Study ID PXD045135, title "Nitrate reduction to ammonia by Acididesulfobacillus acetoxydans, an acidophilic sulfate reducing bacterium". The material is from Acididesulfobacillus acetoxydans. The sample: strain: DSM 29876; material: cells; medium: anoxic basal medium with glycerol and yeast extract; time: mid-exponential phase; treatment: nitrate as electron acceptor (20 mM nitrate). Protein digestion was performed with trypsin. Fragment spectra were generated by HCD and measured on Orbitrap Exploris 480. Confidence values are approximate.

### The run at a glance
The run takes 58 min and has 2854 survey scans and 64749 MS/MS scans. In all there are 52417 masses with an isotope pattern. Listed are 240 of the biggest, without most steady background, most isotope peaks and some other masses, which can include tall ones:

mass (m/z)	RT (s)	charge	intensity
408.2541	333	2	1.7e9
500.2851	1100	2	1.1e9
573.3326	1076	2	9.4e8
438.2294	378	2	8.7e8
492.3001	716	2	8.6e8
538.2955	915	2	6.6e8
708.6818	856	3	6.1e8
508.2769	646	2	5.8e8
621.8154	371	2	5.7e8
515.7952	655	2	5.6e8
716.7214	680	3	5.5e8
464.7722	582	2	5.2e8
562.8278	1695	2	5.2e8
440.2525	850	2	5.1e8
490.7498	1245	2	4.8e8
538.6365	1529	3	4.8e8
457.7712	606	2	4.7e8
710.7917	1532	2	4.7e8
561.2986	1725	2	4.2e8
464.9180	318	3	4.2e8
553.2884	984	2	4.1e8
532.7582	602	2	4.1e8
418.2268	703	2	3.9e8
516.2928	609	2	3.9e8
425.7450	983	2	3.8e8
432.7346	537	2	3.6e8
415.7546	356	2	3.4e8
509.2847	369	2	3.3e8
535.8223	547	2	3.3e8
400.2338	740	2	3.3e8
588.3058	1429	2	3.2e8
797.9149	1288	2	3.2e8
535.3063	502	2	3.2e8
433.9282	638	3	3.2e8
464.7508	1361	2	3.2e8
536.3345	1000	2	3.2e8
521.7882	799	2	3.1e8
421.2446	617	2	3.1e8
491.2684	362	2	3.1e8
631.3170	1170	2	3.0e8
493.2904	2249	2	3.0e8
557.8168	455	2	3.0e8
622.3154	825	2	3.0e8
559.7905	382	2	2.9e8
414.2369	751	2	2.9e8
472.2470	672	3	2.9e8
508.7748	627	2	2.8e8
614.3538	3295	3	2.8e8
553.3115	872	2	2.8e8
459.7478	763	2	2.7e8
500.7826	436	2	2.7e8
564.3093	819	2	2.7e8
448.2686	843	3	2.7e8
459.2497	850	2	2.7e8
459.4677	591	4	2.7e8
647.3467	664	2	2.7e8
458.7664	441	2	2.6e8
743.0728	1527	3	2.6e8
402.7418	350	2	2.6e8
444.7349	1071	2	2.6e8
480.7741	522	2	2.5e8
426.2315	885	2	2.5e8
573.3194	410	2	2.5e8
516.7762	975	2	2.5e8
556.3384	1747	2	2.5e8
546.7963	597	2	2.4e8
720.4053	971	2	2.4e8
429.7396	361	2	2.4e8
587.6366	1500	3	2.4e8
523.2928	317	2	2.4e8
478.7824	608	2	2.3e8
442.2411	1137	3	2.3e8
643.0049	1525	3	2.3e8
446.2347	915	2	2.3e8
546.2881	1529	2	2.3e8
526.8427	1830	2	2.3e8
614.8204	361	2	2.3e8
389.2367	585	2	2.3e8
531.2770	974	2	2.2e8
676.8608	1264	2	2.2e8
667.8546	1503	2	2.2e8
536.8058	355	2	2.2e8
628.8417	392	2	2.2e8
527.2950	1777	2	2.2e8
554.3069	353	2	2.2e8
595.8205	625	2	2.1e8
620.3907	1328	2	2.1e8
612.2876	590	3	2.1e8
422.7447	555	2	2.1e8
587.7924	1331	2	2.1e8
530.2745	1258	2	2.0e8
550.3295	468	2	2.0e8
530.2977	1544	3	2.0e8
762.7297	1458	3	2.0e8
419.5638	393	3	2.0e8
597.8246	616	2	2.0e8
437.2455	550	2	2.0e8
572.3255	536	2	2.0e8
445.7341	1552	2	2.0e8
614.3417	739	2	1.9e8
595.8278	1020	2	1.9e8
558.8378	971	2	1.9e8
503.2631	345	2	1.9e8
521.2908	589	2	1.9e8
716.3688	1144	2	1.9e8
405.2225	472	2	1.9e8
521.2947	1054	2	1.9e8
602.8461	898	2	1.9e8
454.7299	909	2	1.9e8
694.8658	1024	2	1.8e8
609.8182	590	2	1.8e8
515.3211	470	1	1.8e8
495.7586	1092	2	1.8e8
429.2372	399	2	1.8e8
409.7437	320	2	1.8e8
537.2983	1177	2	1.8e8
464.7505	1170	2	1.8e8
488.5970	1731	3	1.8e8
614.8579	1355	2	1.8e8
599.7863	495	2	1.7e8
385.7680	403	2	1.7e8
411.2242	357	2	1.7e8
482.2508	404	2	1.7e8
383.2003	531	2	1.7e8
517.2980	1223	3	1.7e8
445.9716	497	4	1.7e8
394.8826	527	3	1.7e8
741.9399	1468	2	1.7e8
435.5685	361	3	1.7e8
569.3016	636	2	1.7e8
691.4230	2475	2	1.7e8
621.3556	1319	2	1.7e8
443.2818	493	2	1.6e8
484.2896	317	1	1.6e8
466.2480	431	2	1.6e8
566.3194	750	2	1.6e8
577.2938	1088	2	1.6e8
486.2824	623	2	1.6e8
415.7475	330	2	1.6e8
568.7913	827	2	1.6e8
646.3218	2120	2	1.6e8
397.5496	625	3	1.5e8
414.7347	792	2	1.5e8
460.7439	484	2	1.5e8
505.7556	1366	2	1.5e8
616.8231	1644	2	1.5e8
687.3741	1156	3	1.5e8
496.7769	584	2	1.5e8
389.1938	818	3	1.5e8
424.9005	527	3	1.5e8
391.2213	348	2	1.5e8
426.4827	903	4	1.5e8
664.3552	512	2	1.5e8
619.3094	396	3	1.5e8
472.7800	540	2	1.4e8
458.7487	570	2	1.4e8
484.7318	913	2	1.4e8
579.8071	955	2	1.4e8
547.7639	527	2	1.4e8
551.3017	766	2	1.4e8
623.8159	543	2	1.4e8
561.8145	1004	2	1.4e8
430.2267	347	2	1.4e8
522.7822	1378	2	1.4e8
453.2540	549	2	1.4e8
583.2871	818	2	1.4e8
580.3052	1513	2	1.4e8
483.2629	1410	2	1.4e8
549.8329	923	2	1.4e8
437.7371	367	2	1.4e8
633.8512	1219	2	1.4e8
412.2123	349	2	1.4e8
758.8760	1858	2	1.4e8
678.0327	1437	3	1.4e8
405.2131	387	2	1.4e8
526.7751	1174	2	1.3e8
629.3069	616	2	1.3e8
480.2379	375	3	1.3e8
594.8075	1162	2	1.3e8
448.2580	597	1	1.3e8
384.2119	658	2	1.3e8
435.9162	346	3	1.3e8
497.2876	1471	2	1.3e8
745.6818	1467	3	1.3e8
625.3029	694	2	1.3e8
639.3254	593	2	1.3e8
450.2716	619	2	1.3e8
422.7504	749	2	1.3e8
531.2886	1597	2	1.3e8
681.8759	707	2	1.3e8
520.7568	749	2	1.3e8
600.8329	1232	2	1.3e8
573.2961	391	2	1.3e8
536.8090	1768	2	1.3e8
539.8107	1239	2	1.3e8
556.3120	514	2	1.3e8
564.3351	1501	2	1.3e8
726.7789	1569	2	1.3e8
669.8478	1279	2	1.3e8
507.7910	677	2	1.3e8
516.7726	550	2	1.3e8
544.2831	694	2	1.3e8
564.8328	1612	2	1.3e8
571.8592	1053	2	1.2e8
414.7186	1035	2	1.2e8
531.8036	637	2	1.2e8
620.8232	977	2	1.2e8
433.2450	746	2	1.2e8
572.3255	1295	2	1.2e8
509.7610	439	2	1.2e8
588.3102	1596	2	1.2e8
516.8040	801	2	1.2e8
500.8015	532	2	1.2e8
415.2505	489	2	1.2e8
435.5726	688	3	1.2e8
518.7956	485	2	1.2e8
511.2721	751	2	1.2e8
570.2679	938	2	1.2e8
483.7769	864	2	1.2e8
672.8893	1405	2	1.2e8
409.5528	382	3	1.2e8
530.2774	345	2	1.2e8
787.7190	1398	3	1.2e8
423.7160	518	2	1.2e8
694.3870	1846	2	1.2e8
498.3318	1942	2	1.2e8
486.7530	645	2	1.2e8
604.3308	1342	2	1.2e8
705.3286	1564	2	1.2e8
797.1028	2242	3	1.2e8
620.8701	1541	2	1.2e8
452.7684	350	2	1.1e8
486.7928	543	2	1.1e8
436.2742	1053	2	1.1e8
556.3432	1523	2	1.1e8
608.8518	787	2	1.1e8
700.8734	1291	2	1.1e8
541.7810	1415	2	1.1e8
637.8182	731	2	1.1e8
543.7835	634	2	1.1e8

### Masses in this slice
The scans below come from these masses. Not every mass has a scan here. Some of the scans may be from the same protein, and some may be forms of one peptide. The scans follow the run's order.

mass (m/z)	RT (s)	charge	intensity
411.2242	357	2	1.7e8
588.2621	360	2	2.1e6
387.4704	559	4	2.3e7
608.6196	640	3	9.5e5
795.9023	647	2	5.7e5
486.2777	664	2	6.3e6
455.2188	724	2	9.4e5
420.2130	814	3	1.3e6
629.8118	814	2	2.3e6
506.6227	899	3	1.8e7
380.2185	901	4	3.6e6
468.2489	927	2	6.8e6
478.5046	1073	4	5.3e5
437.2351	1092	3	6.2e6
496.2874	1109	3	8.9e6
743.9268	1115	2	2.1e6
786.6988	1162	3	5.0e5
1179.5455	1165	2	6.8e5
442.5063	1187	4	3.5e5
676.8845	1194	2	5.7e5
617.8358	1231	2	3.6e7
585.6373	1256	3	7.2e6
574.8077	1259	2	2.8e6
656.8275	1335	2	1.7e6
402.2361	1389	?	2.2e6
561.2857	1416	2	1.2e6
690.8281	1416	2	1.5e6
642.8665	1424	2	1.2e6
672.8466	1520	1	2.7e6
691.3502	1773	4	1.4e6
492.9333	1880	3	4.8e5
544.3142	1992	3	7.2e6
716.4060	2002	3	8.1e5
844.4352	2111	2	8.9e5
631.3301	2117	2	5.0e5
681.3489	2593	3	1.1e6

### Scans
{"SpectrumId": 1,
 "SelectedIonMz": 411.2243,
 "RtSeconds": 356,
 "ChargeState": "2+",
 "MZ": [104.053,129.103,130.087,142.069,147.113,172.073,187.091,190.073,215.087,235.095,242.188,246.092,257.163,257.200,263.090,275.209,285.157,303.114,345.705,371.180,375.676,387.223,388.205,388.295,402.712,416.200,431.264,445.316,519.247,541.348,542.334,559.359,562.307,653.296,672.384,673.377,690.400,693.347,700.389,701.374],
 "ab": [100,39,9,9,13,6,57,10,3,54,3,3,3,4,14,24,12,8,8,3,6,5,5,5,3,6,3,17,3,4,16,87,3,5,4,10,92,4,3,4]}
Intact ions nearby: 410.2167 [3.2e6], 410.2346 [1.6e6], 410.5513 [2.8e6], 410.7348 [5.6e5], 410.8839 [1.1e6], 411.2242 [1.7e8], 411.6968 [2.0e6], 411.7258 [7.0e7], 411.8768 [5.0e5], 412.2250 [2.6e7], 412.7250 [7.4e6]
Labelled peaks: 104.05 -> imm M; 129.10 -> y1-H2O; 130.09 -> y1-NH3; 147.11 -> y1; 172.07 -> int(NG); 235.10 -> a2; 242.19 -> int(LK); 246.09 -> int(MN); 257.20 -> y2-H2O; 263.09 -> b2; 275.21 -> y2; 285.16 -> int(NGL); 303.11 -> int(MNG); 345.71 -> y6++; 388.30 -> y3; 402.71 -> precursor-NH3++; 416.20 -> int(MNGL); 445.32 -> y4; 542.33 -> y5-NH3; 559.36 -> y5; 673.38 -> y6-NH3; 690.40 -> y6
Likeliest peptide: MMNGLKK
Confidence in the match: 99%
Other candidates: none close
Source protein: Large ribosomal subunit protein bL20 (rplT, A0A8S0W1U9)

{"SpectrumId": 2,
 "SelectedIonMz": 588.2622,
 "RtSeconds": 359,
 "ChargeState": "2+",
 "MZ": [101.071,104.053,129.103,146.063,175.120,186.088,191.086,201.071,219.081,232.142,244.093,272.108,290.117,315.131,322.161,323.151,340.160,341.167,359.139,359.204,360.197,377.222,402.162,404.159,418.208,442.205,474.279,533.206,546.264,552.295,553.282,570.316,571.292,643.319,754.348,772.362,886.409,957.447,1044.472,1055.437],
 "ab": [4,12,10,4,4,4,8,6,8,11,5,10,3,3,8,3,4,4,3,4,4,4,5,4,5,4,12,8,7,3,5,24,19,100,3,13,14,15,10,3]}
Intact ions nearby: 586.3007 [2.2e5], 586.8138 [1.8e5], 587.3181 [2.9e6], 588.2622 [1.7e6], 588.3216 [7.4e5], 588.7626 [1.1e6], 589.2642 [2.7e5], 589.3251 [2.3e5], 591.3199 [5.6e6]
Labelled peaks: 104.05 -> imm M; 175.12 -> y1; 186.09 -> int(AN); 191.09 -> a2; 201.07 -> b2-H2O; 219.08 -> b2; 244.09 -> int(NE); 272.11 -> b3-H2O; 290.12 -> b3; 315.13 -> int(ANE); 322.16 -> y7++; 340.16 -> int(PGAGG); 402.16 -> int(SANE); 404.16 -> b4; 418.21 -> y4; 533.21 -> b5; 546.26 -> y6; 643.32 -> y7; 754.35 -> y8-H2O; 772.36 -> y8; 886.41 -> y9; 957.45 -> y10; 1044.47 -> y11
Likeliest peptide: MSANEPGAGGER
Confidence in the match: 99%
Other candidates: none close
Source protein: 3-hydroxyacyl-CoA dehydrogenase type-2 (DEACI_1945, A0A8S0WY48)

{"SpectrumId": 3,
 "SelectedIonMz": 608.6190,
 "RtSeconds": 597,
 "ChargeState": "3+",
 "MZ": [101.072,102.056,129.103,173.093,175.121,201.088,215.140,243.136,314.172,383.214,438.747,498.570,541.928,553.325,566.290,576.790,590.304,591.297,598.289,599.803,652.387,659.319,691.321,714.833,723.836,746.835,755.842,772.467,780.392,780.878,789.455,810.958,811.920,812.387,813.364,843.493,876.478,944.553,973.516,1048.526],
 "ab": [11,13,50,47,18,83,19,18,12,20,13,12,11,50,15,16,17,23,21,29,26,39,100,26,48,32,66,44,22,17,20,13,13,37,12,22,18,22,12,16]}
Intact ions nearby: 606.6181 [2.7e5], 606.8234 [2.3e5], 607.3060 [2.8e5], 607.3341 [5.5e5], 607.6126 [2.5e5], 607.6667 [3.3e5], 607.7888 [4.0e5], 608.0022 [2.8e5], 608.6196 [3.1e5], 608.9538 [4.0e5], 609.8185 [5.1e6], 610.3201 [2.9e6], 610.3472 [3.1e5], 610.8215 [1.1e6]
Labelled peaks: 102.06 -> imm E; 173.09 -> a2; 175.12 -> y1; 201.09 -> b2; 215.14 -> int(EI-CO); 243.14 -> int(EI); 314.17 -> b3; 383.21 -> y3; 438.75 -> y8++; 541.93 -> y15+++; 553.33 -> y5; 566.29 -> y11-CH4SO++; 598.29 -> y11++; 652.39 -> y6; 659.32 -> y13-CH4SO++; 691.32 -> y13++; 746.84 -> y14-H2O++; 755.84 -> y14++; 789.46 -> y7; 812.39 -> y15++; 876.48 -> y8; 973.52 -> y9-H2O; 1048.53 -> y10
Likeliest peptide: AEIEGEM[Oxidation]GDSHVGLHAR
Confidence in the match: 99%
Other candidates: none close
Source protein: Protein RecA (recA, A0A8S0WQA3)

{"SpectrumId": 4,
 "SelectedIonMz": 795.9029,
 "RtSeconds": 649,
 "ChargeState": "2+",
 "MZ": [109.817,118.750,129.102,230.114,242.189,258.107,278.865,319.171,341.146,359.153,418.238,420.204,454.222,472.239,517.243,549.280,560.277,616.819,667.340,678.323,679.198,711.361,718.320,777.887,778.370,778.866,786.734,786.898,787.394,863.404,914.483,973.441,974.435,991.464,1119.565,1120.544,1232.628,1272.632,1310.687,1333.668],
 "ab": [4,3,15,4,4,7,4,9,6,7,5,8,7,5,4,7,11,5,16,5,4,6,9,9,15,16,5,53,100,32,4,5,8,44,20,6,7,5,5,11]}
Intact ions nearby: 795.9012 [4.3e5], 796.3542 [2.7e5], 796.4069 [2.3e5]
Labelled peaks: 230.11 -> a2; 258.11 -> b2; 319.17 -> y3; 341.15 -> b3-H2O; 359.15 -> b3; 418.24 -> y4; 454.22 -> b4-H2O; 472.24 -> b4; 549.28 -> y5; 560.28 -> y10++; 616.82 -> y11++; 667.34 -> y12++; 678.32 -> y6; 711.36 -> b6-NH3; 786.90 -> precursor-H2O++; 787.39 -> precursor-NH3++; 863.40 -> y8; 973.44 -> y9-H2O; 974.44 -> y9-NH3; 991.46 -> y9; 1119.57 -> y10; 1232.63 -> y11; 1272.63 -> b11; 1333.67 -> y12
Likeliest peptide: QETLKQGQEMVGSR
Confidence in the match: 99%
Other candidates: none close
Source protein: Protein RecA (recA, A0A8S0WQA3)

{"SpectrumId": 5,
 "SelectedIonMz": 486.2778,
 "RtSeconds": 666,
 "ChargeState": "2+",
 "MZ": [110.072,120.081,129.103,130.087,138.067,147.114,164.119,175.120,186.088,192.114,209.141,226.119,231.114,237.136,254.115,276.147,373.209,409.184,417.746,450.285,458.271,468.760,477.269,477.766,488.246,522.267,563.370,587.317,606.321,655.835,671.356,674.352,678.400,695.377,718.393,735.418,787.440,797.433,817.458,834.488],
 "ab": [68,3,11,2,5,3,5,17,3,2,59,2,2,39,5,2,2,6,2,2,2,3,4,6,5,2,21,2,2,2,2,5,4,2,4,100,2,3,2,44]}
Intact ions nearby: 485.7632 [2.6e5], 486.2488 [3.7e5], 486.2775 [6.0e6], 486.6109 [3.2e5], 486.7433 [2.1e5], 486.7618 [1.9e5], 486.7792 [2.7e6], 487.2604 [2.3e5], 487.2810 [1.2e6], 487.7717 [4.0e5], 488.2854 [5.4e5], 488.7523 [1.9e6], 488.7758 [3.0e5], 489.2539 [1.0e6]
Labelled peaks: 110.07 -> imm H; 120.08 -> imm F; 175.12 -> y1; 209.14 -> a2; 237.14 -> b2; 276.15 -> b3-H2O; 409.18 -> b4; 417.75 -> y7++; 450.29 -> y3; 477.27 -> precursor-H2O++; 477.77 -> precursor-NH3++; 522.27 -> b5; 563.37 -> y4; 678.40 -> y5; 718.39 -> y6-NH3; 735.42 -> y6; 797.43 -> b7; 817.46 -> y7-NH3; 834.49 -> y7
Likeliest peptide: HVGDIFKR
Confidence in the match: 99%
Other candidates: none close
Source protein: Adenylosuccinate lyase (DEACI_1631, A0A8S0W2T4)

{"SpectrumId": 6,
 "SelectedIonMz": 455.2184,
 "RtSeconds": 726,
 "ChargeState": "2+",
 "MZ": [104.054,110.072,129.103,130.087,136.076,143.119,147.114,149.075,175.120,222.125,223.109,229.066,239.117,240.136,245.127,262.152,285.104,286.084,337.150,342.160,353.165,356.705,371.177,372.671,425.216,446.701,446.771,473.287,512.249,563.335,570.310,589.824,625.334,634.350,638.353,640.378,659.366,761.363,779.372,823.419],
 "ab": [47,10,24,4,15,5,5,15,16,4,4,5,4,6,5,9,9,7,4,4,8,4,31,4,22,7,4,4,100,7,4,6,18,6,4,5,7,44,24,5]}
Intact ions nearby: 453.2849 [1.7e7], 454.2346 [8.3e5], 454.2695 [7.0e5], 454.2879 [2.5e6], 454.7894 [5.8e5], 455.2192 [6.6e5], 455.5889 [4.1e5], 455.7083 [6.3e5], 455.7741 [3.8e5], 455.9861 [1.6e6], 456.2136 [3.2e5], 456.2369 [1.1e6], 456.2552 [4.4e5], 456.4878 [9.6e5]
Labelled peaks: nothing assigned
Likeliest peptide: not identified

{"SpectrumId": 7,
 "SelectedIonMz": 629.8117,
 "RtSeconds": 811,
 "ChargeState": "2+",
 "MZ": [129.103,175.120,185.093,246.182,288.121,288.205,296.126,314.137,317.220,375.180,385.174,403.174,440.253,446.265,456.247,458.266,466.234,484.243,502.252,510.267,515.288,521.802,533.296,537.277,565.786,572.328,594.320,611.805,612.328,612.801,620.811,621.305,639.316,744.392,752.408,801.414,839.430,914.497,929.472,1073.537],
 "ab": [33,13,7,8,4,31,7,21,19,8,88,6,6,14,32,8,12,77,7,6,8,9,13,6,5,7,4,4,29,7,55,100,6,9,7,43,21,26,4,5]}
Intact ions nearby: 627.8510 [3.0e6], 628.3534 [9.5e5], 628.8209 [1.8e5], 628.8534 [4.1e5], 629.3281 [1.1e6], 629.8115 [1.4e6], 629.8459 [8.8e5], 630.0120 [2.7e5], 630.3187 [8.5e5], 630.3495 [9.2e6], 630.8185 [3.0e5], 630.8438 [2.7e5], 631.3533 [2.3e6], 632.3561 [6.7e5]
Labelled peaks: 175.12 -> y1; 375.18 -> b7++; 403.17 -> b4-NH3; 510.27 -> y4; 537.28 -> y9++; 565.79 -> y10++; 620.81 -> precursor-H2O++; 621.31 -> precursor-NH3++; 639.32 -> y5; 752.41 -> y6; 839.43 -> y7; 1073.54 -> y9
Likeliest peptide: QGPHSLESFTR
Confidence in the match: 90%
Other candidates: none close
Source protein: 3-hydroxyacyl-CoA dehydrogenase type-2 (DEACI_1945, A0A8S0WY48)

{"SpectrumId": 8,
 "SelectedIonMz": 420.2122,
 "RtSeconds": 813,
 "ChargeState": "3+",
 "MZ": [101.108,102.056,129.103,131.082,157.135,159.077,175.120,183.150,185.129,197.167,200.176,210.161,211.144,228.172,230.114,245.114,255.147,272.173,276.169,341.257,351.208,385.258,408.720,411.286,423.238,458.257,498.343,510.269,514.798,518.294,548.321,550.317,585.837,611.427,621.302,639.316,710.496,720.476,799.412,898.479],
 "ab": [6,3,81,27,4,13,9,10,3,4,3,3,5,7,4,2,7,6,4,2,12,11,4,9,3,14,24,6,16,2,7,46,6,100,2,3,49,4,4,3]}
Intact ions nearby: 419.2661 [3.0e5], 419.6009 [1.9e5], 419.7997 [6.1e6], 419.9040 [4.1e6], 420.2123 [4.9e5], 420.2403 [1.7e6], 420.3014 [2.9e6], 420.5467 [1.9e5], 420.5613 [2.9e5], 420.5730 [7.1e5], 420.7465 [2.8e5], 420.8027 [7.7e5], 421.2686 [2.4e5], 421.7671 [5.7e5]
The same neutral mass as scan 7, at another charge and at about the same time. Recurring here: that scan's y1, y4 and y5.
Labelled peaks: 102.06 -> imm E; 175.12 -> y1; 245.11 -> b5-H2O++; 255.15 -> a3; 276.17 -> y2; 423.24 -> y3; 510.27 -> y4; 621.30 -> y5-H2O; 639.32 -> y5
Likeliest peptide: QGPHSLESFTR
Confidence in the match: 90%
Other candidates: none close
Source protein: 3-hydroxyacyl-CoA dehydrogenase type-2 (DEACI_1945, A0A8S0WY48)
Likely also present: KVLILPR/2 at m/z 419.80, with 228.17 -> b2; 272.17 -> y2; 341.26 -> b3; 385.26 -> y3; 498.34 -> y4; 611.43 -> y5; 710.50 -> y6

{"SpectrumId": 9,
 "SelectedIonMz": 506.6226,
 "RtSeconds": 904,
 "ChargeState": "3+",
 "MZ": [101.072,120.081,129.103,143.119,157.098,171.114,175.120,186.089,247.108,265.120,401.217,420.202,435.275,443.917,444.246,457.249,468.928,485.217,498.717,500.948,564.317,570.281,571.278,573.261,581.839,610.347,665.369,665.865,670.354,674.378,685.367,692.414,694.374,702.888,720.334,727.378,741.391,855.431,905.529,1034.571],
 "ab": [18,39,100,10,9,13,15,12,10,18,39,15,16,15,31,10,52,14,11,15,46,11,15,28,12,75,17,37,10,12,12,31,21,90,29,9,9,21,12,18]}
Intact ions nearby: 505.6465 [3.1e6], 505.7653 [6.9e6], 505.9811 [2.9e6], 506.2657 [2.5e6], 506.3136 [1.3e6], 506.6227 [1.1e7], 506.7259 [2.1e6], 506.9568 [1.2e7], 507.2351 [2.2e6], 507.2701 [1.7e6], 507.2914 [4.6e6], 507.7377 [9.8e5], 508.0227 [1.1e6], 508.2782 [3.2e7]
Labelled peaks: 101.07 -> imm Q; 120.08 -> imm F; 143.12 -> a2; 171.11 -> b2; 175.12 -> y1; 186.09 -> int(GQ); 435.28 -> y3; 468.93 -> y12+++; 500.95 -> precursor-NH3+++; 564.32 -> y4; 581.84 -> y9++; 610.35 -> y10++; 665.37 -> y11-H2O++; 665.87 -> y11-NH3++; 674.38 -> y11++; 692.41 -> y5; 694.37 -> y12-NH3++; 702.89 -> y12++; 727.38 -> b7; 905.53 -> y7; 1034.57 -> y8
Likeliest peptide: LGQGKENVKEFLR
Confidence in the match: 99%
Other candidates: none close
Source protein: Protein RecA (recA, A0A8S0WQA3)

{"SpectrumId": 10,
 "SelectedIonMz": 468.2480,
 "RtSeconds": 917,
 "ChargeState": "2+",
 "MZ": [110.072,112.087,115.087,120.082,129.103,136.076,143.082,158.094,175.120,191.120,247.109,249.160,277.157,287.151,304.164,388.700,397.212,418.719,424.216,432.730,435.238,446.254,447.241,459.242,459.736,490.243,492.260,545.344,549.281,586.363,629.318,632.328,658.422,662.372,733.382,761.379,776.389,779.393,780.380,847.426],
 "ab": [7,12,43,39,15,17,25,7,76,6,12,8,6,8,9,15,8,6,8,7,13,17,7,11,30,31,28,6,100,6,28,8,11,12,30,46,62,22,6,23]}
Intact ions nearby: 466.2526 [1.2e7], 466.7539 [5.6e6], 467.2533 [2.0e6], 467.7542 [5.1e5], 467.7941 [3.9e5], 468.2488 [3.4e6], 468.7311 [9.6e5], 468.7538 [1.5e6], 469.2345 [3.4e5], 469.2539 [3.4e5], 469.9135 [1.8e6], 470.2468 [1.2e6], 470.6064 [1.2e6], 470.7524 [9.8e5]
Labelled peaks: 112.09 -> imm R-NH3; 115.09 -> a2; 120.08 -> imm F; 143.08 -> b2; 158.09 -> y1-NH3; 175.12 -> y1; 304.16 -> y2; 388.70 -> y5-NH3++; 397.21 -> y5++; 424.22 -> y6-NH3++; 432.73 -> y6++; 446.25 -> b4; 459.24 -> precursor-H2O++; 459.74 -> precursor-NH3++; 490.24 -> y3; 629.32 -> y4-NH3; 632.33 -> b5; 733.38 -> a6; 761.38 -> b6; 776.39 -> y5-NH3; 847.43 -> y6-NH3
Likeliest peptide: AAFRWER
Confidence in the match: 95%
Other candidates: none close
Source protein: Adenylosuccinate lyase (DEACI_1631, A0A8S0W2T4)

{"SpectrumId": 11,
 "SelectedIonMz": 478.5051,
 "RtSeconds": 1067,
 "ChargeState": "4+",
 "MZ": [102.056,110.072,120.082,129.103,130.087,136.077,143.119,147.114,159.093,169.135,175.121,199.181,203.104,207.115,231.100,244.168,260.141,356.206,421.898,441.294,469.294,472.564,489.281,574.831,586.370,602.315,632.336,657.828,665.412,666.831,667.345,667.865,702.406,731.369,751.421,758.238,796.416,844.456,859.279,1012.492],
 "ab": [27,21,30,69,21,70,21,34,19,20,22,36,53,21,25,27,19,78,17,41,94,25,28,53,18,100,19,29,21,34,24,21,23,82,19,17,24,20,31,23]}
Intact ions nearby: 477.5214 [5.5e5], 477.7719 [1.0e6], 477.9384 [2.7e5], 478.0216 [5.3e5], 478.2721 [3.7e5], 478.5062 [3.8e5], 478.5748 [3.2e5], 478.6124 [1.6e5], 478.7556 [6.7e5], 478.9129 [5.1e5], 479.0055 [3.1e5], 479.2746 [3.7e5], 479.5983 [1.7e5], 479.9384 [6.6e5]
Labelled peaks: 102.06 -> imm E; 110.07 -> imm H; 120.08 -> imm F; 129.10 -> y1-H2O; 130.09 -> y1-NH3; 136.08 -> imm Y; 147.11 -> y1; 244.17 -> y2; 356.21 -> b3; 441.29 -> a4; 469.29 -> b4; 665.41 -> b6; 796.42 -> y7; 1012.49 -> y9
Likeliest peptide: RAQIPVAYSEGFNPHPK
Confidence in the match: 90%
Other candidates: none close
Source protein: Radical SAM-linked protein (DEACI_0049, A0A8S0XUH5)

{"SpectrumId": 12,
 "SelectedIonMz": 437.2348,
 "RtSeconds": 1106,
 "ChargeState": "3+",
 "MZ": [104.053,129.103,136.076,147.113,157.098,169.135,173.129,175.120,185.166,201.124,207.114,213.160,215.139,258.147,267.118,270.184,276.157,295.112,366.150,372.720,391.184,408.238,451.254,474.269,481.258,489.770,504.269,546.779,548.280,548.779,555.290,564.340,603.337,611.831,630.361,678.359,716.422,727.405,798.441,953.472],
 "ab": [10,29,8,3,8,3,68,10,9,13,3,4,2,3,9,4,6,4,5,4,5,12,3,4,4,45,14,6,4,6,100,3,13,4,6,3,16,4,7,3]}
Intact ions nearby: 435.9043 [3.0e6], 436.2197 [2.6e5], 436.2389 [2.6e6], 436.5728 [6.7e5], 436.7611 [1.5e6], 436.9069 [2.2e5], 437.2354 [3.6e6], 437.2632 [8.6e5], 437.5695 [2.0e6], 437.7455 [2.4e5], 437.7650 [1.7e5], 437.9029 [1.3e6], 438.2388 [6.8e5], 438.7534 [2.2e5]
Labelled peaks: 104.05 -> imm M; 136.08 -> imm Y; 173.13 -> a2; 175.12 -> y1; 201.12 -> b2; 267.12 -> int(MY-CO); 295.11 -> int(MY); 366.15 -> int(MYA); 372.72 -> y5++; 408.24 -> y6++; 451.25 -> y3-NH3; 481.26 -> y7-NH3++; 489.77 -> y7++; 546.78 -> y8-NH3++; 555.29 -> y8++; 564.34 -> y4-NH3; 611.83 -> y9++; 727.41 -> y5-NH3; 798.44 -> y6-NH3
Likeliest peptide: SLMYAYIHRR
Confidence in the match: 99%
Other candidates: none close
Source protein: Large ribosomal subunit protein bL20 (rplT, A0A8S0W1U9)
Likely also present: GVLVLDEK/2 at m/z 436.76, with 147.11 -> y1; 157.10 -> b2; 270.18 -> b3; 276.16 -> y2; 391.18 -> y3; 504.27 -> y4; 603.34 -> y5; 716.42 -> y6

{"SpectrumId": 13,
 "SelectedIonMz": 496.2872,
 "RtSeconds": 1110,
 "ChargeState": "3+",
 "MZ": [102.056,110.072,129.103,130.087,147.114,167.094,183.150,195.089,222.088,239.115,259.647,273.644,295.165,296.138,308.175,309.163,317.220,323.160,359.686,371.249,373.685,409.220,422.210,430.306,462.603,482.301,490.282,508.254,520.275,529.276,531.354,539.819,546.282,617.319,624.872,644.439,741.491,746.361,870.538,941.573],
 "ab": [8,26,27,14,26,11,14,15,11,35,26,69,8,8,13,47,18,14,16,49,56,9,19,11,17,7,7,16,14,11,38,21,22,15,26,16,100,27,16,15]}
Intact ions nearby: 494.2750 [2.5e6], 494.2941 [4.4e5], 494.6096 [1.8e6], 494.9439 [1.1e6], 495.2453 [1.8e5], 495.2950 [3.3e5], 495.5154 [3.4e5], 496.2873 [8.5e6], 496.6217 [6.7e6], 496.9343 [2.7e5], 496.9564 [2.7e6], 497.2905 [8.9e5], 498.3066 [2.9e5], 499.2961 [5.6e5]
Labelled peaks: 102.06 -> imm E; 110.07 -> imm H; 129.10 -> y1-H2O; 130.09 -> y1-NH3; 147.11 -> y1; 167.09 -> int(HG-CO); 195.09 -> int(HG); 239.12 -> b2; 273.64 -> b5++; 296.14 -> b3; 308.18 -> int(HGI); 309.16 -> b6++; 317.22 -> y3; 371.25 -> y7++; 373.69 -> b7++; 409.22 -> b4; 422.21 -> b8++; 430.31 -> y4; 462.60 -> y13+++; 482.30 -> int(PITLG); 490.28 -> precursor-H2O+++; 520.28 -> b10-H2O++; 529.28 -> b10++; 531.35 -> y5; 539.82 -> y10++; 546.28 -> b5; 617.32 -> b6; 624.87 -> y12++; 644.44 -> y6; 741.49 -> y7; 746.36 -> b7; 870.54 -> y8; 941.57 -> y9
Likeliest peptide: THGIHAEPITLGLK
Confidence in the match: 99%
Other candidates: none close
Source protein: Adenylosuccinate lyase (DEACI_1631, A0A8S0W2T4)

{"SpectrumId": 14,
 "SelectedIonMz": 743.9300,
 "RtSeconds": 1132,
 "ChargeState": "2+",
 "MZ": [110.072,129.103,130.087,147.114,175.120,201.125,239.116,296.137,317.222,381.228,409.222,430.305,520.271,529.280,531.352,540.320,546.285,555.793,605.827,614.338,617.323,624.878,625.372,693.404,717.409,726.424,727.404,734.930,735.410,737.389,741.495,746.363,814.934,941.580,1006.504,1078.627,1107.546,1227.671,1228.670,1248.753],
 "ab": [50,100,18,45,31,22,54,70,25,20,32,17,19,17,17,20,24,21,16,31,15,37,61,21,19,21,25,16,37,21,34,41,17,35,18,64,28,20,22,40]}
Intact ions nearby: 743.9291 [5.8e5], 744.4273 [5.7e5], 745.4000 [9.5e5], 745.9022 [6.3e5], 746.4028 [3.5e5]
Same neutral mass as scan 13, in a different charge state and at about the same time. Shared peaks include scan 13's b10++, y1, y3, y4, y5, y7, y9 and y12++.
Labelled peaks: 110.07 -> imm H; 129.10 -> y1-H2O; 130.09 -> y1-NH3; 147.11 -> y1; 239.12 -> b2; 296.14 -> b3; 317.22 -> y3; 381.23 -> a4; 409.22 -> b4; 430.31 -> y4; 520.27 -> b10-H2O++; 529.28 -> b10++; 531.35 -> y5; 546.29 -> b5; 614.34 -> b12++; 617.32 -> b6; 624.88 -> y12++; 693.40 -> y13++; 734.93 -> precursor-H2O++; 735.41 -> precursor-NH3++; 741.50 -> y7; 746.36 -> b7; 941.58 -> y9; 1078.63 -> y10; 1227.67 -> b12; 1228.67 -> b12 M+1; 1248.75 -> y12
Likeliest peptide: THGIHAEPITLGLK
Confidence in the match: 99%
Other candidates: none close
Source protein: Adenylosuccinate lyase (DEACI_1631, A0A8S0W2T4)

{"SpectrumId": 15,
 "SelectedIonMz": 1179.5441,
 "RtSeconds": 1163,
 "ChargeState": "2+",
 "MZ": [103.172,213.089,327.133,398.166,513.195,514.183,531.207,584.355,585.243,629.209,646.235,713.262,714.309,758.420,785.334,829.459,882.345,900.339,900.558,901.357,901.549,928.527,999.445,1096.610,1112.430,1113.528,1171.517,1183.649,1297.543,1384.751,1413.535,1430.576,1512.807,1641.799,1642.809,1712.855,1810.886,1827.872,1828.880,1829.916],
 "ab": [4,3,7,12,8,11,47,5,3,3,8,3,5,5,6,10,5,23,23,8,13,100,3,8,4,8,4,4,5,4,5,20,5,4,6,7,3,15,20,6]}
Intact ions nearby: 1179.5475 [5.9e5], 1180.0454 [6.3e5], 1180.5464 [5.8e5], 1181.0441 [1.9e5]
Labelled peaks: 213.09 -> int(DP); 327.13 -> int(PDN); 398.17 -> int(PDNA); 513.20 -> y5-H2O; 514.18 -> y5-NH3; 531.21 -> y5; 584.36 -> b5; 629.21 -> y6-NH3; 646.24 -> y6; 758.42 -> b7; 829.46 -> b8; 928.53 -> b9; 1096.61 -> b11; 1183.65 -> b12; 1413.54 -> y14-NH3; 1430.58 -> y14; 1712.86 -> b17; 1827.87 -> b18; 1828.88 -> b18 M+1
Likeliest peptide: IRSNISSAVPASAEEEADPDNAD
Confidence in the match: 90%
Other candidates: none close
Source protein: Protein RecA (recA, A0A8S0WQA3)

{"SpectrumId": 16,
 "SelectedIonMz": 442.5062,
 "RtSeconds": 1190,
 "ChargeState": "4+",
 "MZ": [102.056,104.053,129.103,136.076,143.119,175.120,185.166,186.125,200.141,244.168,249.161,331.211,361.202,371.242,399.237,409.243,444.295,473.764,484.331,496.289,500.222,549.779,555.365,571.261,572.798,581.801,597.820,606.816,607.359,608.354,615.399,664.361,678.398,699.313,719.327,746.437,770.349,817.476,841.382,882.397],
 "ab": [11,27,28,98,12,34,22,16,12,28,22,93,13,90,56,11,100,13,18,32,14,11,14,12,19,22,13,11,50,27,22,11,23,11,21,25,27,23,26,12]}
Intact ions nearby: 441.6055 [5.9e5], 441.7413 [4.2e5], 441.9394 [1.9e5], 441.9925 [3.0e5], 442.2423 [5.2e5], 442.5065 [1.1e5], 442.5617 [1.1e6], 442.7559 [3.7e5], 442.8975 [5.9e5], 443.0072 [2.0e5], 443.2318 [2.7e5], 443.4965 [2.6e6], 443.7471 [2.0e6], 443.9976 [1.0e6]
Labelled peaks: 175.12 -> y1; 186.13 -> y3++; 371.24 -> y3; 484.33 -> y4; 555.37 -> y5
Likeliest peptide: SGAVDVVVIDSVAALVPR
Confidence in the match: 60%
Other candidates: none close
Source protein: Protein RecA (recA, A0A8S0WQA3), if the peptide is right
Likely also present: MKEMQAYIGVR/3 at m/z 442.56, with 331.21 -> y3; 444.30 -> y4; 607.36 -> y5; 678.40 -> y6; 719.33 -> b6; 882.40 -> b7

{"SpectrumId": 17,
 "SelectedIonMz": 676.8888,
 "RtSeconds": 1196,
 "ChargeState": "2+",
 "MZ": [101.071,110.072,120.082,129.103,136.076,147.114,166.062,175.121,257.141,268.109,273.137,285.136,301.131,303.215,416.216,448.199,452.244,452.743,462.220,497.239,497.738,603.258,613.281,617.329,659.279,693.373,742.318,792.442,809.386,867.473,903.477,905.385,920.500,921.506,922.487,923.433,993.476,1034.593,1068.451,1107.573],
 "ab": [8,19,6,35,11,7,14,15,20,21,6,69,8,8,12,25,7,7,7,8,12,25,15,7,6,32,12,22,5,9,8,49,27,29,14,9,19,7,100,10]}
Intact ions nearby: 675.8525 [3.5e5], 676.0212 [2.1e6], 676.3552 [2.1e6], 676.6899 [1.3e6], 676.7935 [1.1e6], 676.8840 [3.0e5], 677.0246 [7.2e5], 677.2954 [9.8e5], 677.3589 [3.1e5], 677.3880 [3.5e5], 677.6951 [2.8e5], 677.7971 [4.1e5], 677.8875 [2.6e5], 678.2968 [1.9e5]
Labelled peaks: 101.07 -> imm Q; 110.07 -> imm H; 129.10 -> y1-H2O; 147.11 -> y1; 617.33 -> y6; 867.47 -> y8
Likeliest peptide: TTVALHIAAEAQK
Confidence in the match: 90%
Other candidates: none close
Source protein: Protein RecA (recA, A0A8S0WQA3)
Likely also present: FHYYEGYSMR/2 at m/z 676.79, with 175.12 -> y1; 285.14 -> b2; 448.20 -> b3; 742.32 -> y6; 905.39 -> y7; 1068.45 -> y8

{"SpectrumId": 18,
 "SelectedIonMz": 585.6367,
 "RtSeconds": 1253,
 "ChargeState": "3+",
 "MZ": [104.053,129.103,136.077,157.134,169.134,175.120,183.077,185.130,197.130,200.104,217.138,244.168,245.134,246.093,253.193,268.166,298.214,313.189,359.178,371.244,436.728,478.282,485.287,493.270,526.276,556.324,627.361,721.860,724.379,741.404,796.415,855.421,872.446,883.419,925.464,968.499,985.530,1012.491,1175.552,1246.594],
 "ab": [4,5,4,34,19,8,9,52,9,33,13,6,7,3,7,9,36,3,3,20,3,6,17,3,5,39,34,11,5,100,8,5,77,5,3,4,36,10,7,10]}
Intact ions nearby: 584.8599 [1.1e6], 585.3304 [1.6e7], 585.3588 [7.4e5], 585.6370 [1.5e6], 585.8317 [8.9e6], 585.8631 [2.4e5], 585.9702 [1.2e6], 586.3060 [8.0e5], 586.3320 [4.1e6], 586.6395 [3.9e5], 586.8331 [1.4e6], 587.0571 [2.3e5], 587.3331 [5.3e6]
Compared with scan 11, this peptide measures about 156.10 Da lighter. Shared peaks include that scan's y2, y7 and y9. Moved by the same mass: scan 11's b3 to 200.10 (b2 here), b4 to 313.19 (b3 here).
Labelled peaks: 129.10 -> y1-H2O; 136.08 -> imm Y; 183.08 -> b2-NH3; 200.10 -> b2; 244.17 -> y2; 313.19 -> b3; 478.28 -> y4; 721.86 -> y13++; 796.42 -> y7; 925.46 -> y8; 1012.49 -> y9; 1175.55 -> y10; 1246.59 -> y11
Likeliest peptide: AQIPVAYSEGFNPHPK
Confidence in the match: 99%
Other candidates: none close
Source protein: Radical SAM-linked protein (DEACI_0049, A0A8S0XUH5)
Likely also present: ALLMNAANPVR/2 at m/z 585.33, with 175.12 -> y1; 185.13 -> b2; 298.21 -> b3; 371.24 -> y3; 485.29 -> y4; 556.32 -> y5; 627.36 -> y6; 741.40 -> y7; 872.45 -> y8; 985.53 -> y9

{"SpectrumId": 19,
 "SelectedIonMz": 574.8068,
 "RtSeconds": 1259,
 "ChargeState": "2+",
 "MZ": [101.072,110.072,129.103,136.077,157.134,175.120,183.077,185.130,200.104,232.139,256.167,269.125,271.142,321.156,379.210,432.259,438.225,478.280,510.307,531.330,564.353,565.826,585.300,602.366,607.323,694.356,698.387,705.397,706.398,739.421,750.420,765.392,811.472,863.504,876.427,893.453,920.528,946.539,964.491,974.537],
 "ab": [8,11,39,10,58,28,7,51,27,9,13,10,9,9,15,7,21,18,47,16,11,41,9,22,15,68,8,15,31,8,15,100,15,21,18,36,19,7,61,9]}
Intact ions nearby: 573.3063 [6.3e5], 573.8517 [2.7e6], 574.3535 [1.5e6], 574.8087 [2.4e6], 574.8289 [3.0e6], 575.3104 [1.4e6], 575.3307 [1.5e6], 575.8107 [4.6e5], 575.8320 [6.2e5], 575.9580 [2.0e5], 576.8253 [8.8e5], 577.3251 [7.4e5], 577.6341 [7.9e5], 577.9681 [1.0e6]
Labelled peaks: 101.07 -> imm Q; 157.13 -> a2; 175.12 -> y1; 185.13 -> b2; 200.10 -> int(AQ); 232.14 -> y2; 256.17 -> b3; 271.14 -> int(AQA); 379.21 -> y3; 438.23 -> y8-H2O++; 478.28 -> y4; 607.32 -> y5; 694.36 -> y6; 765.39 -> y7; 876.43 -> y8-NH3; 893.45 -> y8; 964.49 -> y9
Likeliest peptide: ALAQASEVFGR
Confidence in the match: 90%
Other candidates: none close
Source protein: 3-hydroxyacyl-CoA dehydrogenase type-2 (DEACI_1945, A0A8S0WY48)
Likely also present: ERLGELIYR/2 at m/z 574.83, with 564.35 -> y4; 585.30 -> b5; 698.39 -> b6; 750.42 -> y6; 811.47 -> b7; 863.50 -> y7; 974.54 -> b8

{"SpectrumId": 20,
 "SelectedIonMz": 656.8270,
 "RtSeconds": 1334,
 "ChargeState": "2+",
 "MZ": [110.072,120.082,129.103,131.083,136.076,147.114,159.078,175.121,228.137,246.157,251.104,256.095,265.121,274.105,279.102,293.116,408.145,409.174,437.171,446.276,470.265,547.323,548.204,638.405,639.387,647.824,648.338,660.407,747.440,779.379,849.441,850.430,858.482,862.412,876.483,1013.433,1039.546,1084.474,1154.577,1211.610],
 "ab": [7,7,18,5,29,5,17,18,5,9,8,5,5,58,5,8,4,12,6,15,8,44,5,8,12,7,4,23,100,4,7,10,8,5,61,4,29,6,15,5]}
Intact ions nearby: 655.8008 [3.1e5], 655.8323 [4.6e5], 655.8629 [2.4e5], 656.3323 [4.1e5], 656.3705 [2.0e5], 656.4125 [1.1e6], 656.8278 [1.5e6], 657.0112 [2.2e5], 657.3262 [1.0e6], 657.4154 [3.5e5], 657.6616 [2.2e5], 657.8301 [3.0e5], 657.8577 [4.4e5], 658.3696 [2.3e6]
Labelled peaks: 131.08 -> a2; 136.08 -> imm Y; 159.08 -> b2; 175.12 -> y1; 246.16 -> y2; 256.10 -> b3-H2O; 265.12 -> int(YE-CO); 274.11 -> b3; 293.12 -> int(YE); 408.15 -> int(DYE); 409.17 -> a4; 437.17 -> b4; 446.28 -> y4; 547.32 -> y5; 548.20 -> b5-H2O; 647.82 -> precursor-H2O++; 660.41 -> y6; 747.44 -> y7; 858.48 -> y8-H2O; 876.48 -> y8; 1039.55 -> y9; 1154.58 -> y10; 1211.61 -> y11
Likeliest peptide: TGDYESITSIAR
Confidence in the match: 99%
Other candidates: none close
Source protein: 2-dehydro-3-deoxy-phosphogluconate aldolase (DEACI_3294, A0A8S0Y402)

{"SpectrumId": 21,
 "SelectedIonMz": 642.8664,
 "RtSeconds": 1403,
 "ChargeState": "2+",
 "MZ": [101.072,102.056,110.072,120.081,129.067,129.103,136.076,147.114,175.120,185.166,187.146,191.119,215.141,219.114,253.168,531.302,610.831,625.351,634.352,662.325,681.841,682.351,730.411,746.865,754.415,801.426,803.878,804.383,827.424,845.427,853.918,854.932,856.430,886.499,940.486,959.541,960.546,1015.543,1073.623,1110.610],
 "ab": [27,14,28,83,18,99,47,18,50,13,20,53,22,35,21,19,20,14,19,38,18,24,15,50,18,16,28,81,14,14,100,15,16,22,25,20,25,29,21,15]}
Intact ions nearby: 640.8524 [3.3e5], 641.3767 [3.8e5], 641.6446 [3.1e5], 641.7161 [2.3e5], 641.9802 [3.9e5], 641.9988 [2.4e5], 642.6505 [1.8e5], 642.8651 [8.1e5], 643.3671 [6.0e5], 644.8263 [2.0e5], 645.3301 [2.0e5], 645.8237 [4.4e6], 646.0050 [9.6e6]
Labelled peaks: 101.07 -> imm Q; 102.06 -> imm E; 175.12 -> y1; 253.17 -> b2-NH3; 531.30 -> y4; 634.35 -> precursor-NH3++; 730.41 -> y6; 754.42 -> b7; 886.50 -> y8; 940.49 -> b8; 1015.54 -> y9; 1110.61 -> b10
Likeliest peptide: LREGVQAWLGR
Confidence in the match: 99%
Other candidates: none close
Source protein: Radical SAM-linked protein (DEACI_0049, A0A8S0XUH5)

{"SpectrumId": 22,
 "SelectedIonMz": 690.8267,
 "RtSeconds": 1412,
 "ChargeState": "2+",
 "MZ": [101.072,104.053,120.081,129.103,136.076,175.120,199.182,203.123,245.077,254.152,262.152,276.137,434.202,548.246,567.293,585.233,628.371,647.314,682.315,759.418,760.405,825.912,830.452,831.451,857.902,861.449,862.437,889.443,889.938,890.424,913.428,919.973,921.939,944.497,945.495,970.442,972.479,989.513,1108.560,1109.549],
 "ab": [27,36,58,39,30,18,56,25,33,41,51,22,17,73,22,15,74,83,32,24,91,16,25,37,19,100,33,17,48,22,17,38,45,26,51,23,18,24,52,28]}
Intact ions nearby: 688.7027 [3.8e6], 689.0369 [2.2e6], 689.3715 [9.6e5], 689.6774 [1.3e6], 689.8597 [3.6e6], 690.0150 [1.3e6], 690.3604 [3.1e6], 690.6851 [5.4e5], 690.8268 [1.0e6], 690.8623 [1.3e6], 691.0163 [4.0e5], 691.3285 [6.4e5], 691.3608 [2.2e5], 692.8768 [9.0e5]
Labelled peaks: 101.07 -> imm Q; 120.08 -> imm F; 175.12 -> y1; 245.08 -> b2; 262.15 -> y2; 434.20 -> y4; 548.25 -> y5; 647.31 -> y6; 682.32 -> precursor-NH3++; 760.41 -> y7; 861.45 -> y8; 972.48 -> y9-NH3; 989.51 -> y9
Likeliest peptide: EDFQTLVNGDSR
Confidence in the match: 99%
Other candidates: none close
Source protein: Adenylosuccinate lyase (DEACI_1631, A0A8S0W2T4)

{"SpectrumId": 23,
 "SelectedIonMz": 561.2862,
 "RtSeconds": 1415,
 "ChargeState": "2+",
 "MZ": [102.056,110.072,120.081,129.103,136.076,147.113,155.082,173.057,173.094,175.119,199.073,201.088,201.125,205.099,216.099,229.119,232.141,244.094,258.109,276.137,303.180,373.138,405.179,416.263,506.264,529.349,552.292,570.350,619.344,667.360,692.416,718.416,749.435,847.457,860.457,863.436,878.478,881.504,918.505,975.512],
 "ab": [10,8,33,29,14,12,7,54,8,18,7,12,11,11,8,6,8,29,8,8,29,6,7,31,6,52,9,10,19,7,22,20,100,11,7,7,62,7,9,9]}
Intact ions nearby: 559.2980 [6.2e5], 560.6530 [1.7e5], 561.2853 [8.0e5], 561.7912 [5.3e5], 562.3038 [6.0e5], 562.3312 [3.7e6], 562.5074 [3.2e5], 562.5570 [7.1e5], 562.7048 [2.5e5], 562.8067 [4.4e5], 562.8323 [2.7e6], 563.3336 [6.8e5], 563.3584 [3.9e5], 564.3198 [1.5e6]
Labelled peaks: 102.06 -> imm E; 136.08 -> imm Y; 173.06 -> b2; 173.09 -> int(AE-CO); 175.12 -> y1; 201.09 -> int(AE); 216.10 -> a3; 232.14 -> y2; 244.09 -> b3; 258.11 -> int(GAE); 303.18 -> y3; 373.14 -> b4; 416.26 -> y4; 529.35 -> y5; 692.42 -> y6; 749.44 -> y7; 860.46 -> y8-H2O; 878.48 -> y8
Likeliest peptide: DGAEGYLLAGR
Confidence in the match: 99%
Other candidates: none close
Source protein: Na+/solute symporter (DEACI_2474, A0A8S0XYG3)
Likely also present: FGAEVLETTR/2 at m/z 561.80, with 205.10 -> b2; 276.14 -> b3; 405.18 -> b4; 619.34 -> y5; 718.42 -> y6; 847.46 -> y7; 975.51 -> y9

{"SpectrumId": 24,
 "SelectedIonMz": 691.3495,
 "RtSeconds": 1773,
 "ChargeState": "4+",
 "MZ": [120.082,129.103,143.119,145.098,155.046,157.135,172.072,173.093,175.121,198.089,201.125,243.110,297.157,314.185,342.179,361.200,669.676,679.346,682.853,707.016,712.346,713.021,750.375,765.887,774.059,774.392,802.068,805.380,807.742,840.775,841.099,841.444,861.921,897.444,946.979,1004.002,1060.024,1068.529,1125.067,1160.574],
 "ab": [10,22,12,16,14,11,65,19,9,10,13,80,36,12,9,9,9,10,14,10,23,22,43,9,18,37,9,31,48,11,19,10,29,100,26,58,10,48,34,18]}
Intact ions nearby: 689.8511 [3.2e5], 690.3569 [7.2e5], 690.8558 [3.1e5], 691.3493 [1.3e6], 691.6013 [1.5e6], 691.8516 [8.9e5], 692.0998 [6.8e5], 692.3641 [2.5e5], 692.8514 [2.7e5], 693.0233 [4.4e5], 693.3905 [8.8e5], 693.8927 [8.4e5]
Labelled peaks: 145.10 -> int(TA-CO); 155.05 -> b2-NH3; 172.07 -> b2; 173.09 -> int(TA); 175.12 -> y1; 201.13 -> int(VT); 243.11 -> b3; 314.19 -> a4; 342.18 -> b4; 669.68 -> y17+++; 712.35 -> y12++; 750.38 -> y19+++; 774.06 -> y20+++; 774.39 -> y20+++ M+1; 805.38 -> y13++; 807.74 -> y21+++; 840.78 -> y22+++; 861.92 -> y14++; 897.44 -> y15++; 946.98 -> y16++; 1004.00 -> y17++; 1060.02 -> y18-NH3++; 1068.53 -> y18++; 1125.07 -> y19++; 1160.57 -> y20++
Likeliest peptide: GNAVTALENVALWHERDISHSSAER
Confidence in the match: 99%
Other candidates: none close
Source protein: Adenylosuccinate lyase (DEACI_1631, A0A8S0W2T4)

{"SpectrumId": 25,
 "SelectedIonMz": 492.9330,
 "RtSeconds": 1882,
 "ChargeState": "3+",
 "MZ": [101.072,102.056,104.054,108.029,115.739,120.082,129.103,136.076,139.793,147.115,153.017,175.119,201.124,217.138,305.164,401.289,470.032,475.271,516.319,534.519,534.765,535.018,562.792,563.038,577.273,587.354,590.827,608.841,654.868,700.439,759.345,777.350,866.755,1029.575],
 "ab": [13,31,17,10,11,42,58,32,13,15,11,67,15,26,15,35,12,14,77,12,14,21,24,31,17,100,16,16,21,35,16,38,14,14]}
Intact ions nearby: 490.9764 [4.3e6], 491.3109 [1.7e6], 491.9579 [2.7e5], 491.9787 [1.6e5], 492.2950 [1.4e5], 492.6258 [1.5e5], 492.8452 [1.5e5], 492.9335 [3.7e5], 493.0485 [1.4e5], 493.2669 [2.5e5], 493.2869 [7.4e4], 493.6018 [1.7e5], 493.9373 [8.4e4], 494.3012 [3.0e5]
Labelled peaks: 102.06 -> imm E; 104.05 -> imm M; 175.12 -> y1; 401.29 -> y3; 516.32 -> y4; 577.27 -> b5; 587.35 -> y5; 700.44 -> y6; 759.35 -> b7-H2O; 777.35 -> b7
Likeliest peptide: SKTEMAELADLIR
Confidence in the match: 98%
Other candidates: none close
Source protein: Putative pre-16S rRNA nuclease (DEACI_1496, A0A8S0WNZ8)

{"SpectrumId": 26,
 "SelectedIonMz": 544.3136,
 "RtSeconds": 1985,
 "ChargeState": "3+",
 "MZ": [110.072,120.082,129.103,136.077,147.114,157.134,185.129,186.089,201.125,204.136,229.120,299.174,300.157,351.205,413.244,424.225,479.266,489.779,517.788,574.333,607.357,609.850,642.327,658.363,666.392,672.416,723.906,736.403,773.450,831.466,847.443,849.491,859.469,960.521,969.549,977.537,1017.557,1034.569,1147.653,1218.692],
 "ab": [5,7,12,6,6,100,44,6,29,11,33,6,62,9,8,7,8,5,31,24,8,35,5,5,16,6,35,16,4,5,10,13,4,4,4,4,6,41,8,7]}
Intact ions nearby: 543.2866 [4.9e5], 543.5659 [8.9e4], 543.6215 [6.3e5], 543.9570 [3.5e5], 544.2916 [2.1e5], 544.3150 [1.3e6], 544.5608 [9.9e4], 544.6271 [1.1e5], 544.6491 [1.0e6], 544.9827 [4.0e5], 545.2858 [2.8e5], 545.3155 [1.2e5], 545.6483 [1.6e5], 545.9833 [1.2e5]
Labelled peaks: 120.08 -> imm F; 129.10 -> y1-H2O; 147.11 -> y1; 157.13 -> a2; 185.13 -> b2; 186.09 -> int(GQ); 201.13 -> int(LD-CO); 204.14 -> y2; 229.12 -> int(LD); 299.17 -> int(LGQ); 300.16 -> b3; 351.21 -> y3; 413.24 -> b4; 479.27 -> y4; 517.79 -> y9++; 574.33 -> y10++; 607.36 -> y5; 609.85 -> y11++; 666.39 -> y12++; 723.91 -> y13++; 736.40 -> y6; 849.49 -> y7; 960.52 -> y8-NH3; 1034.57 -> y9; 1147.65 -> y10; 1218.69 -> y11
Likeliest peptide: ALDIALGQIEKQFGK
Confidence in the match: 99%
Other candidates: none close
Source protein: Protein RecA (recA, A0A8S0WQA3)

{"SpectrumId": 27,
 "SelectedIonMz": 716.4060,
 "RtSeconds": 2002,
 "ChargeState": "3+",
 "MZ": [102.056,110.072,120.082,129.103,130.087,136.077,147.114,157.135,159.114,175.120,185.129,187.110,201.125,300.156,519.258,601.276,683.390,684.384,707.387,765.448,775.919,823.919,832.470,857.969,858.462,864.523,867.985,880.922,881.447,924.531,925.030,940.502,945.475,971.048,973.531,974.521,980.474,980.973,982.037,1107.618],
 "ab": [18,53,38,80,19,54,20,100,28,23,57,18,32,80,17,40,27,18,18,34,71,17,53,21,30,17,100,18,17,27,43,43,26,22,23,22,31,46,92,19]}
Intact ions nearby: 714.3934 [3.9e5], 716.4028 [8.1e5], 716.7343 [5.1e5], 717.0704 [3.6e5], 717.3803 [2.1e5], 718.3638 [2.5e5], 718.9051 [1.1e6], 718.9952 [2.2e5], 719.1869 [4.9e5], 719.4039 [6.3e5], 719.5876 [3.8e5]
Compared with scan 26, this peptide measures about 516.28 Da heavier. The peaks in common include scan 26's b2, b3 and y1. Shifted by that mass, divided by the ion's charge: scan 26's y9++ to 775.92 (y14++ here), y10++ to 832.47 (y15++ here), y11++ to 867.99 (y16++ here), y12++ to 924.53 (y17++ here), y13++ to 982.04 (y18++ here).
Labelled peaks: 102.06 -> imm E; 120.08 -> imm F; 129.10 -> y1-H2O; 130.09 -> y1-NH3; 147.11 -> y1; 157.14 -> a2; 185.13 -> b2; 201.13 -> int(SI); 300.16 -> b3; 683.39 -> y12++; 775.92 -> y14++; 832.47 -> y15++; 867.99 -> y16++; 924.53 -> y17++; 925.03 -> y17++ M+1; 973.53 -> y18-NH3++; 982.04 -> y18++
Likeliest peptide: ALDIALGQIEKQFGKGSIMK
Confidence in the match: 90%
Other candidates: none close
Source protein: Protein RecA (recA, A0A8S0WQA3)

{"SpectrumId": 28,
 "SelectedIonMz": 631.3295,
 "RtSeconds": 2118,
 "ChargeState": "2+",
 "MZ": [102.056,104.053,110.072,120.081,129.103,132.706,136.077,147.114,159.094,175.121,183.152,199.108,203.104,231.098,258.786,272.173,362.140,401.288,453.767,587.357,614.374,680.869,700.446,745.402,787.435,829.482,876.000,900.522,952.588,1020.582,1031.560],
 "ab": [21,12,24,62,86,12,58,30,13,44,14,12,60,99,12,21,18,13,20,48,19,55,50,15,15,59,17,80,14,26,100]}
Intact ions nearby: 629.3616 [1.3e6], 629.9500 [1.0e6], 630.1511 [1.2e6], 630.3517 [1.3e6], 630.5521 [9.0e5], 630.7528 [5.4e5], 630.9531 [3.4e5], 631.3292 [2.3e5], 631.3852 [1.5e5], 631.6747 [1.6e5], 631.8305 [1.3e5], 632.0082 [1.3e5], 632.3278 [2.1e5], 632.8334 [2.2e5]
Compared with scan 25, the neutral mass is about 215.13 Da lighter. Recurring here: scan 25's y1, y3, y5 and y6. Shifted by that mass: that scan's b5 to 362.14 (b3 here).
Labelled peaks: 102.06 -> imm E; 104.05 -> imm M; 175.12 -> y1; 203.10 -> a2; 231.10 -> b2; 362.14 -> b3; 401.29 -> y3; 587.36 -> y5; 700.45 -> y6; 829.48 -> y7; 900.52 -> y8; 1031.56 -> y9
Likeliest peptide: TEMAELADLIR
Confidence in the match: 99%
Other candidates: none close
Source protein: Putative pre-16S rRNA nuclease (DEACI_1496, A0A8S0WNZ8)

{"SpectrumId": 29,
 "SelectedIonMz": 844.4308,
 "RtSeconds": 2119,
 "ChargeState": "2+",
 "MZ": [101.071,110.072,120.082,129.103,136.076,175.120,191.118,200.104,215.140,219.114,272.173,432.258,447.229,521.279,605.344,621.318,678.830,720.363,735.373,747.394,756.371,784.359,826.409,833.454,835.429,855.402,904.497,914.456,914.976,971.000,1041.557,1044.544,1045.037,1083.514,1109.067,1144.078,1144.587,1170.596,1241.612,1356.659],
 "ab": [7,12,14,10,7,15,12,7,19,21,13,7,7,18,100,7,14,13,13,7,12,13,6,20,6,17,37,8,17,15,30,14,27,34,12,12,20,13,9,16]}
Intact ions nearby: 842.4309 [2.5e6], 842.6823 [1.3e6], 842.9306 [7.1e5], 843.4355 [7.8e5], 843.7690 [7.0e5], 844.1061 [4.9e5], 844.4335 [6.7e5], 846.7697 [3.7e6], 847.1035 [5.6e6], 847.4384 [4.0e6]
Labelled peaks: 110.07 -> imm H; 120.08 -> imm F; 136.08 -> imm Y; 175.12 -> y1; 191.12 -> a2; 219.11 -> b2; 447.23 -> b4; 521.28 -> y9++; 605.34 -> y5; 621.32 -> y11++; 678.83 -> y12++; 720.36 -> y6; 735.37 -> y13++; 756.37 -> a7; 784.36 -> b7; 833.45 -> y7; 835.43 -> precursor-H2O++; 855.40 -> b8; 904.50 -> y8; 1041.56 -> y9; 1083.51 -> b10; 1170.60 -> y10; 1241.61 -> y11; 1356.66 -> y12
Likeliest peptide: AFIDAEHALDPVYAR
Confidence in the match: 99%
Other candidates: none close
Source protein: Protein RecA (recA, A0A8S0WQA3)

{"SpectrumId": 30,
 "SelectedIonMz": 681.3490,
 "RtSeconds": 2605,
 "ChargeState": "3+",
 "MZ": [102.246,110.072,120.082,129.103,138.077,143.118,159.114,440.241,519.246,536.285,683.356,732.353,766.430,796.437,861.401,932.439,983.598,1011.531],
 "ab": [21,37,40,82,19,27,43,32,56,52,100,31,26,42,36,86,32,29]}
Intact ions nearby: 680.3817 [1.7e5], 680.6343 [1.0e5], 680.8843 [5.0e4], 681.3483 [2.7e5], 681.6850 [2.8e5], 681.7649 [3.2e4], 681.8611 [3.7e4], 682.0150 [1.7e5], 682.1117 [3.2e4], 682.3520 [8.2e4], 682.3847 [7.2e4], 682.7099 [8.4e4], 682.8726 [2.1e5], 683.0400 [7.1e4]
Labelled peaks: 110.07 -> imm H; 120.08 -> imm F; 129.10 -> y1-H2O; 440.24 -> b8-H2O++; 519.25 -> y5; 536.29 -> b5; 683.36 -> b6; 732.35 -> y7; 796.44 -> b7; 861.40 -> y8; 932.44 -> y9; 1011.53 -> b9
Likeliest peptide: HDVLAFLTNVAENVGDEAK
Confidence in the match: 90%
Other candidates: none close
Source protein: Adenylosuccinate lyase (DEACI_1631, A0A8S0W2T4)

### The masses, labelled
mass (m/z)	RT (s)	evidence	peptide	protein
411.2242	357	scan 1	MMNGLKK	rplT
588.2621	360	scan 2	MSANEPGAGGER	3-hydroxyacyl-CoA dehydrogenase type-2 (A0A8S0WY48)
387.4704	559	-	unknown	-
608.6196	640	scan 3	AEIEGEM[Oxidation]GDSHVGLHAR	recA
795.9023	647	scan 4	QETLKQGQEMVGSR	recA
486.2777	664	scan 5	HVGDIFKR	Adenylosuccinate lyase (A0A8S0W2T4)
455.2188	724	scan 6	unknown	-
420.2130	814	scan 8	QGPHSLESFTR	3-hydroxyacyl-CoA dehydrogenase type-2 (A0A8S0WY48)
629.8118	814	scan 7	QGPHSLESFTR	3-hydroxyacyl-CoA dehydrogenase type-2 (A0A8S0WY48)
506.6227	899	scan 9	LGQGKENVKEFLR	recA
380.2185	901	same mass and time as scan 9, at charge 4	LGQGKENVKEFLR	recA
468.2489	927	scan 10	AAFRWER	Adenylosuccinate lyase (A0A8S0W2T4)
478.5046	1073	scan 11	RAQIPVAYSEGFNPHPK	Radical SAM-linked protein (A0A8S0XUH5)
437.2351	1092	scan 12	SLMYAYIHRR	rplT
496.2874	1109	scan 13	THGIHAEPITLGLK	Adenylosuccinate lyase (A0A8S0W2T4)
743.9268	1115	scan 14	THGIHAEPITLGLK	Adenylosuccinate lyase (A0A8S0W2T4)
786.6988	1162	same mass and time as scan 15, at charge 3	IRSNISSAVPASAEEEADPDNAD	recA
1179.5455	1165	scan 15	IRSNISSAVPASAEEEADPDNAD	recA
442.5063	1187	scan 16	SGAVDVVVIDSVAALVPR (uncertain)	recA, if the peptide is right
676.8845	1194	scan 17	TTVALHIAAEAQK	recA
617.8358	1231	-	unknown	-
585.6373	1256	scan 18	AQIPVAYSEGFNPHPK	Radical SAM-linked protein (A0A8S0XUH5)
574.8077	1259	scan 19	ALAQASEVFGR	3-hydroxyacyl-CoA dehydrogenase type-2 (A0A8S0WY48)
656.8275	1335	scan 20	TGDYESITSIAR	2-dehydro-3-deoxy-phosphogluconate aldolase (A0A8S0Y402)
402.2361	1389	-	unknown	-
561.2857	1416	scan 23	DGAEGYLLAGR	Na+/solute symporter (A0A8S0XYG3)
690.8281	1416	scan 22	EDFQTLVNGDSR	Adenylosuccinate lyase (A0A8S0W2T4)
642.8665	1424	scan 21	LREGVQAWLGR	Radical SAM-linked protein (A0A8S0XUH5)
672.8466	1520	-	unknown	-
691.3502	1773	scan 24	GNAVTALENVALWHERDISHSSAER	Adenylosuccinate lyase (A0A8S0W2T4)
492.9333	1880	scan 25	SKTEMAELADLIR	Putative pre-16S rRNA nuclease (A0A8S0WNZ8)
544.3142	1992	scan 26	ALDIALGQIEKQFGK	recA
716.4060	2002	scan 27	ALDIALGQIEKQFGKGSIMK	recA
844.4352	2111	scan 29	AFIDAEHALDPVYAR	recA
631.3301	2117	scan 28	TEMAELADLIR	Putative pre-16S rRNA nuclease (A0A8S0WNZ8)
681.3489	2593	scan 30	HDVLAFLTNVAENVGDEAK	Adenylosuccinate lyase (A0A8S0W2T4)

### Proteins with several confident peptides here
- Scans 1 and 12: 2 peptides of Large ribosomal subunit protein bL20 (rplT, A0A8S0W1U9). These scans cover residues 42-51 and 79-85 of its 119 residues.
- Scans 2, 7, 8 and 19: 3 peptides of 3-hydroxyacyl-CoA dehydrogenase type-2 (DEACI_1945, A0A8S0WY48). These scans cover residues 69-79, 99-109 and 129-140 of its 255 residues.
- Scans 3, 4, 9, 15, 17, 26, 27 and 29: 8 peptides of Protein RecA (recA, A0A8S0WQA3). These scans cover residues 9-28, 74-86, 92-106, 154-170, 229-242, 299-311 and 324-346 of its 346 residues. Scan 16 may belong here too.
- Scans 5, 10, 13, 14, 22, 24 and 30: 6 peptides of Adenylosuccinate lyase (DEACI_1631, A0A8S0W2T4). These scans cover residues 52-58, 68-86, 140-153, 286-310, 387-398 and 420-427 of its 432 residues.
- Scans 11, 18 and 21: 3 peptides of Radical SAM-linked protein (DEACI_0049, A0A8S0XUH5). These scans cover residues 31-47 and 129-139 of its 241 residues.
- Scans 25 and 28: 2 peptides of Putative pre-16S rRNA nuclease (DEACI_1496, A0A8S0WNZ8). These scans cover residues 37-49 of its 138 residues.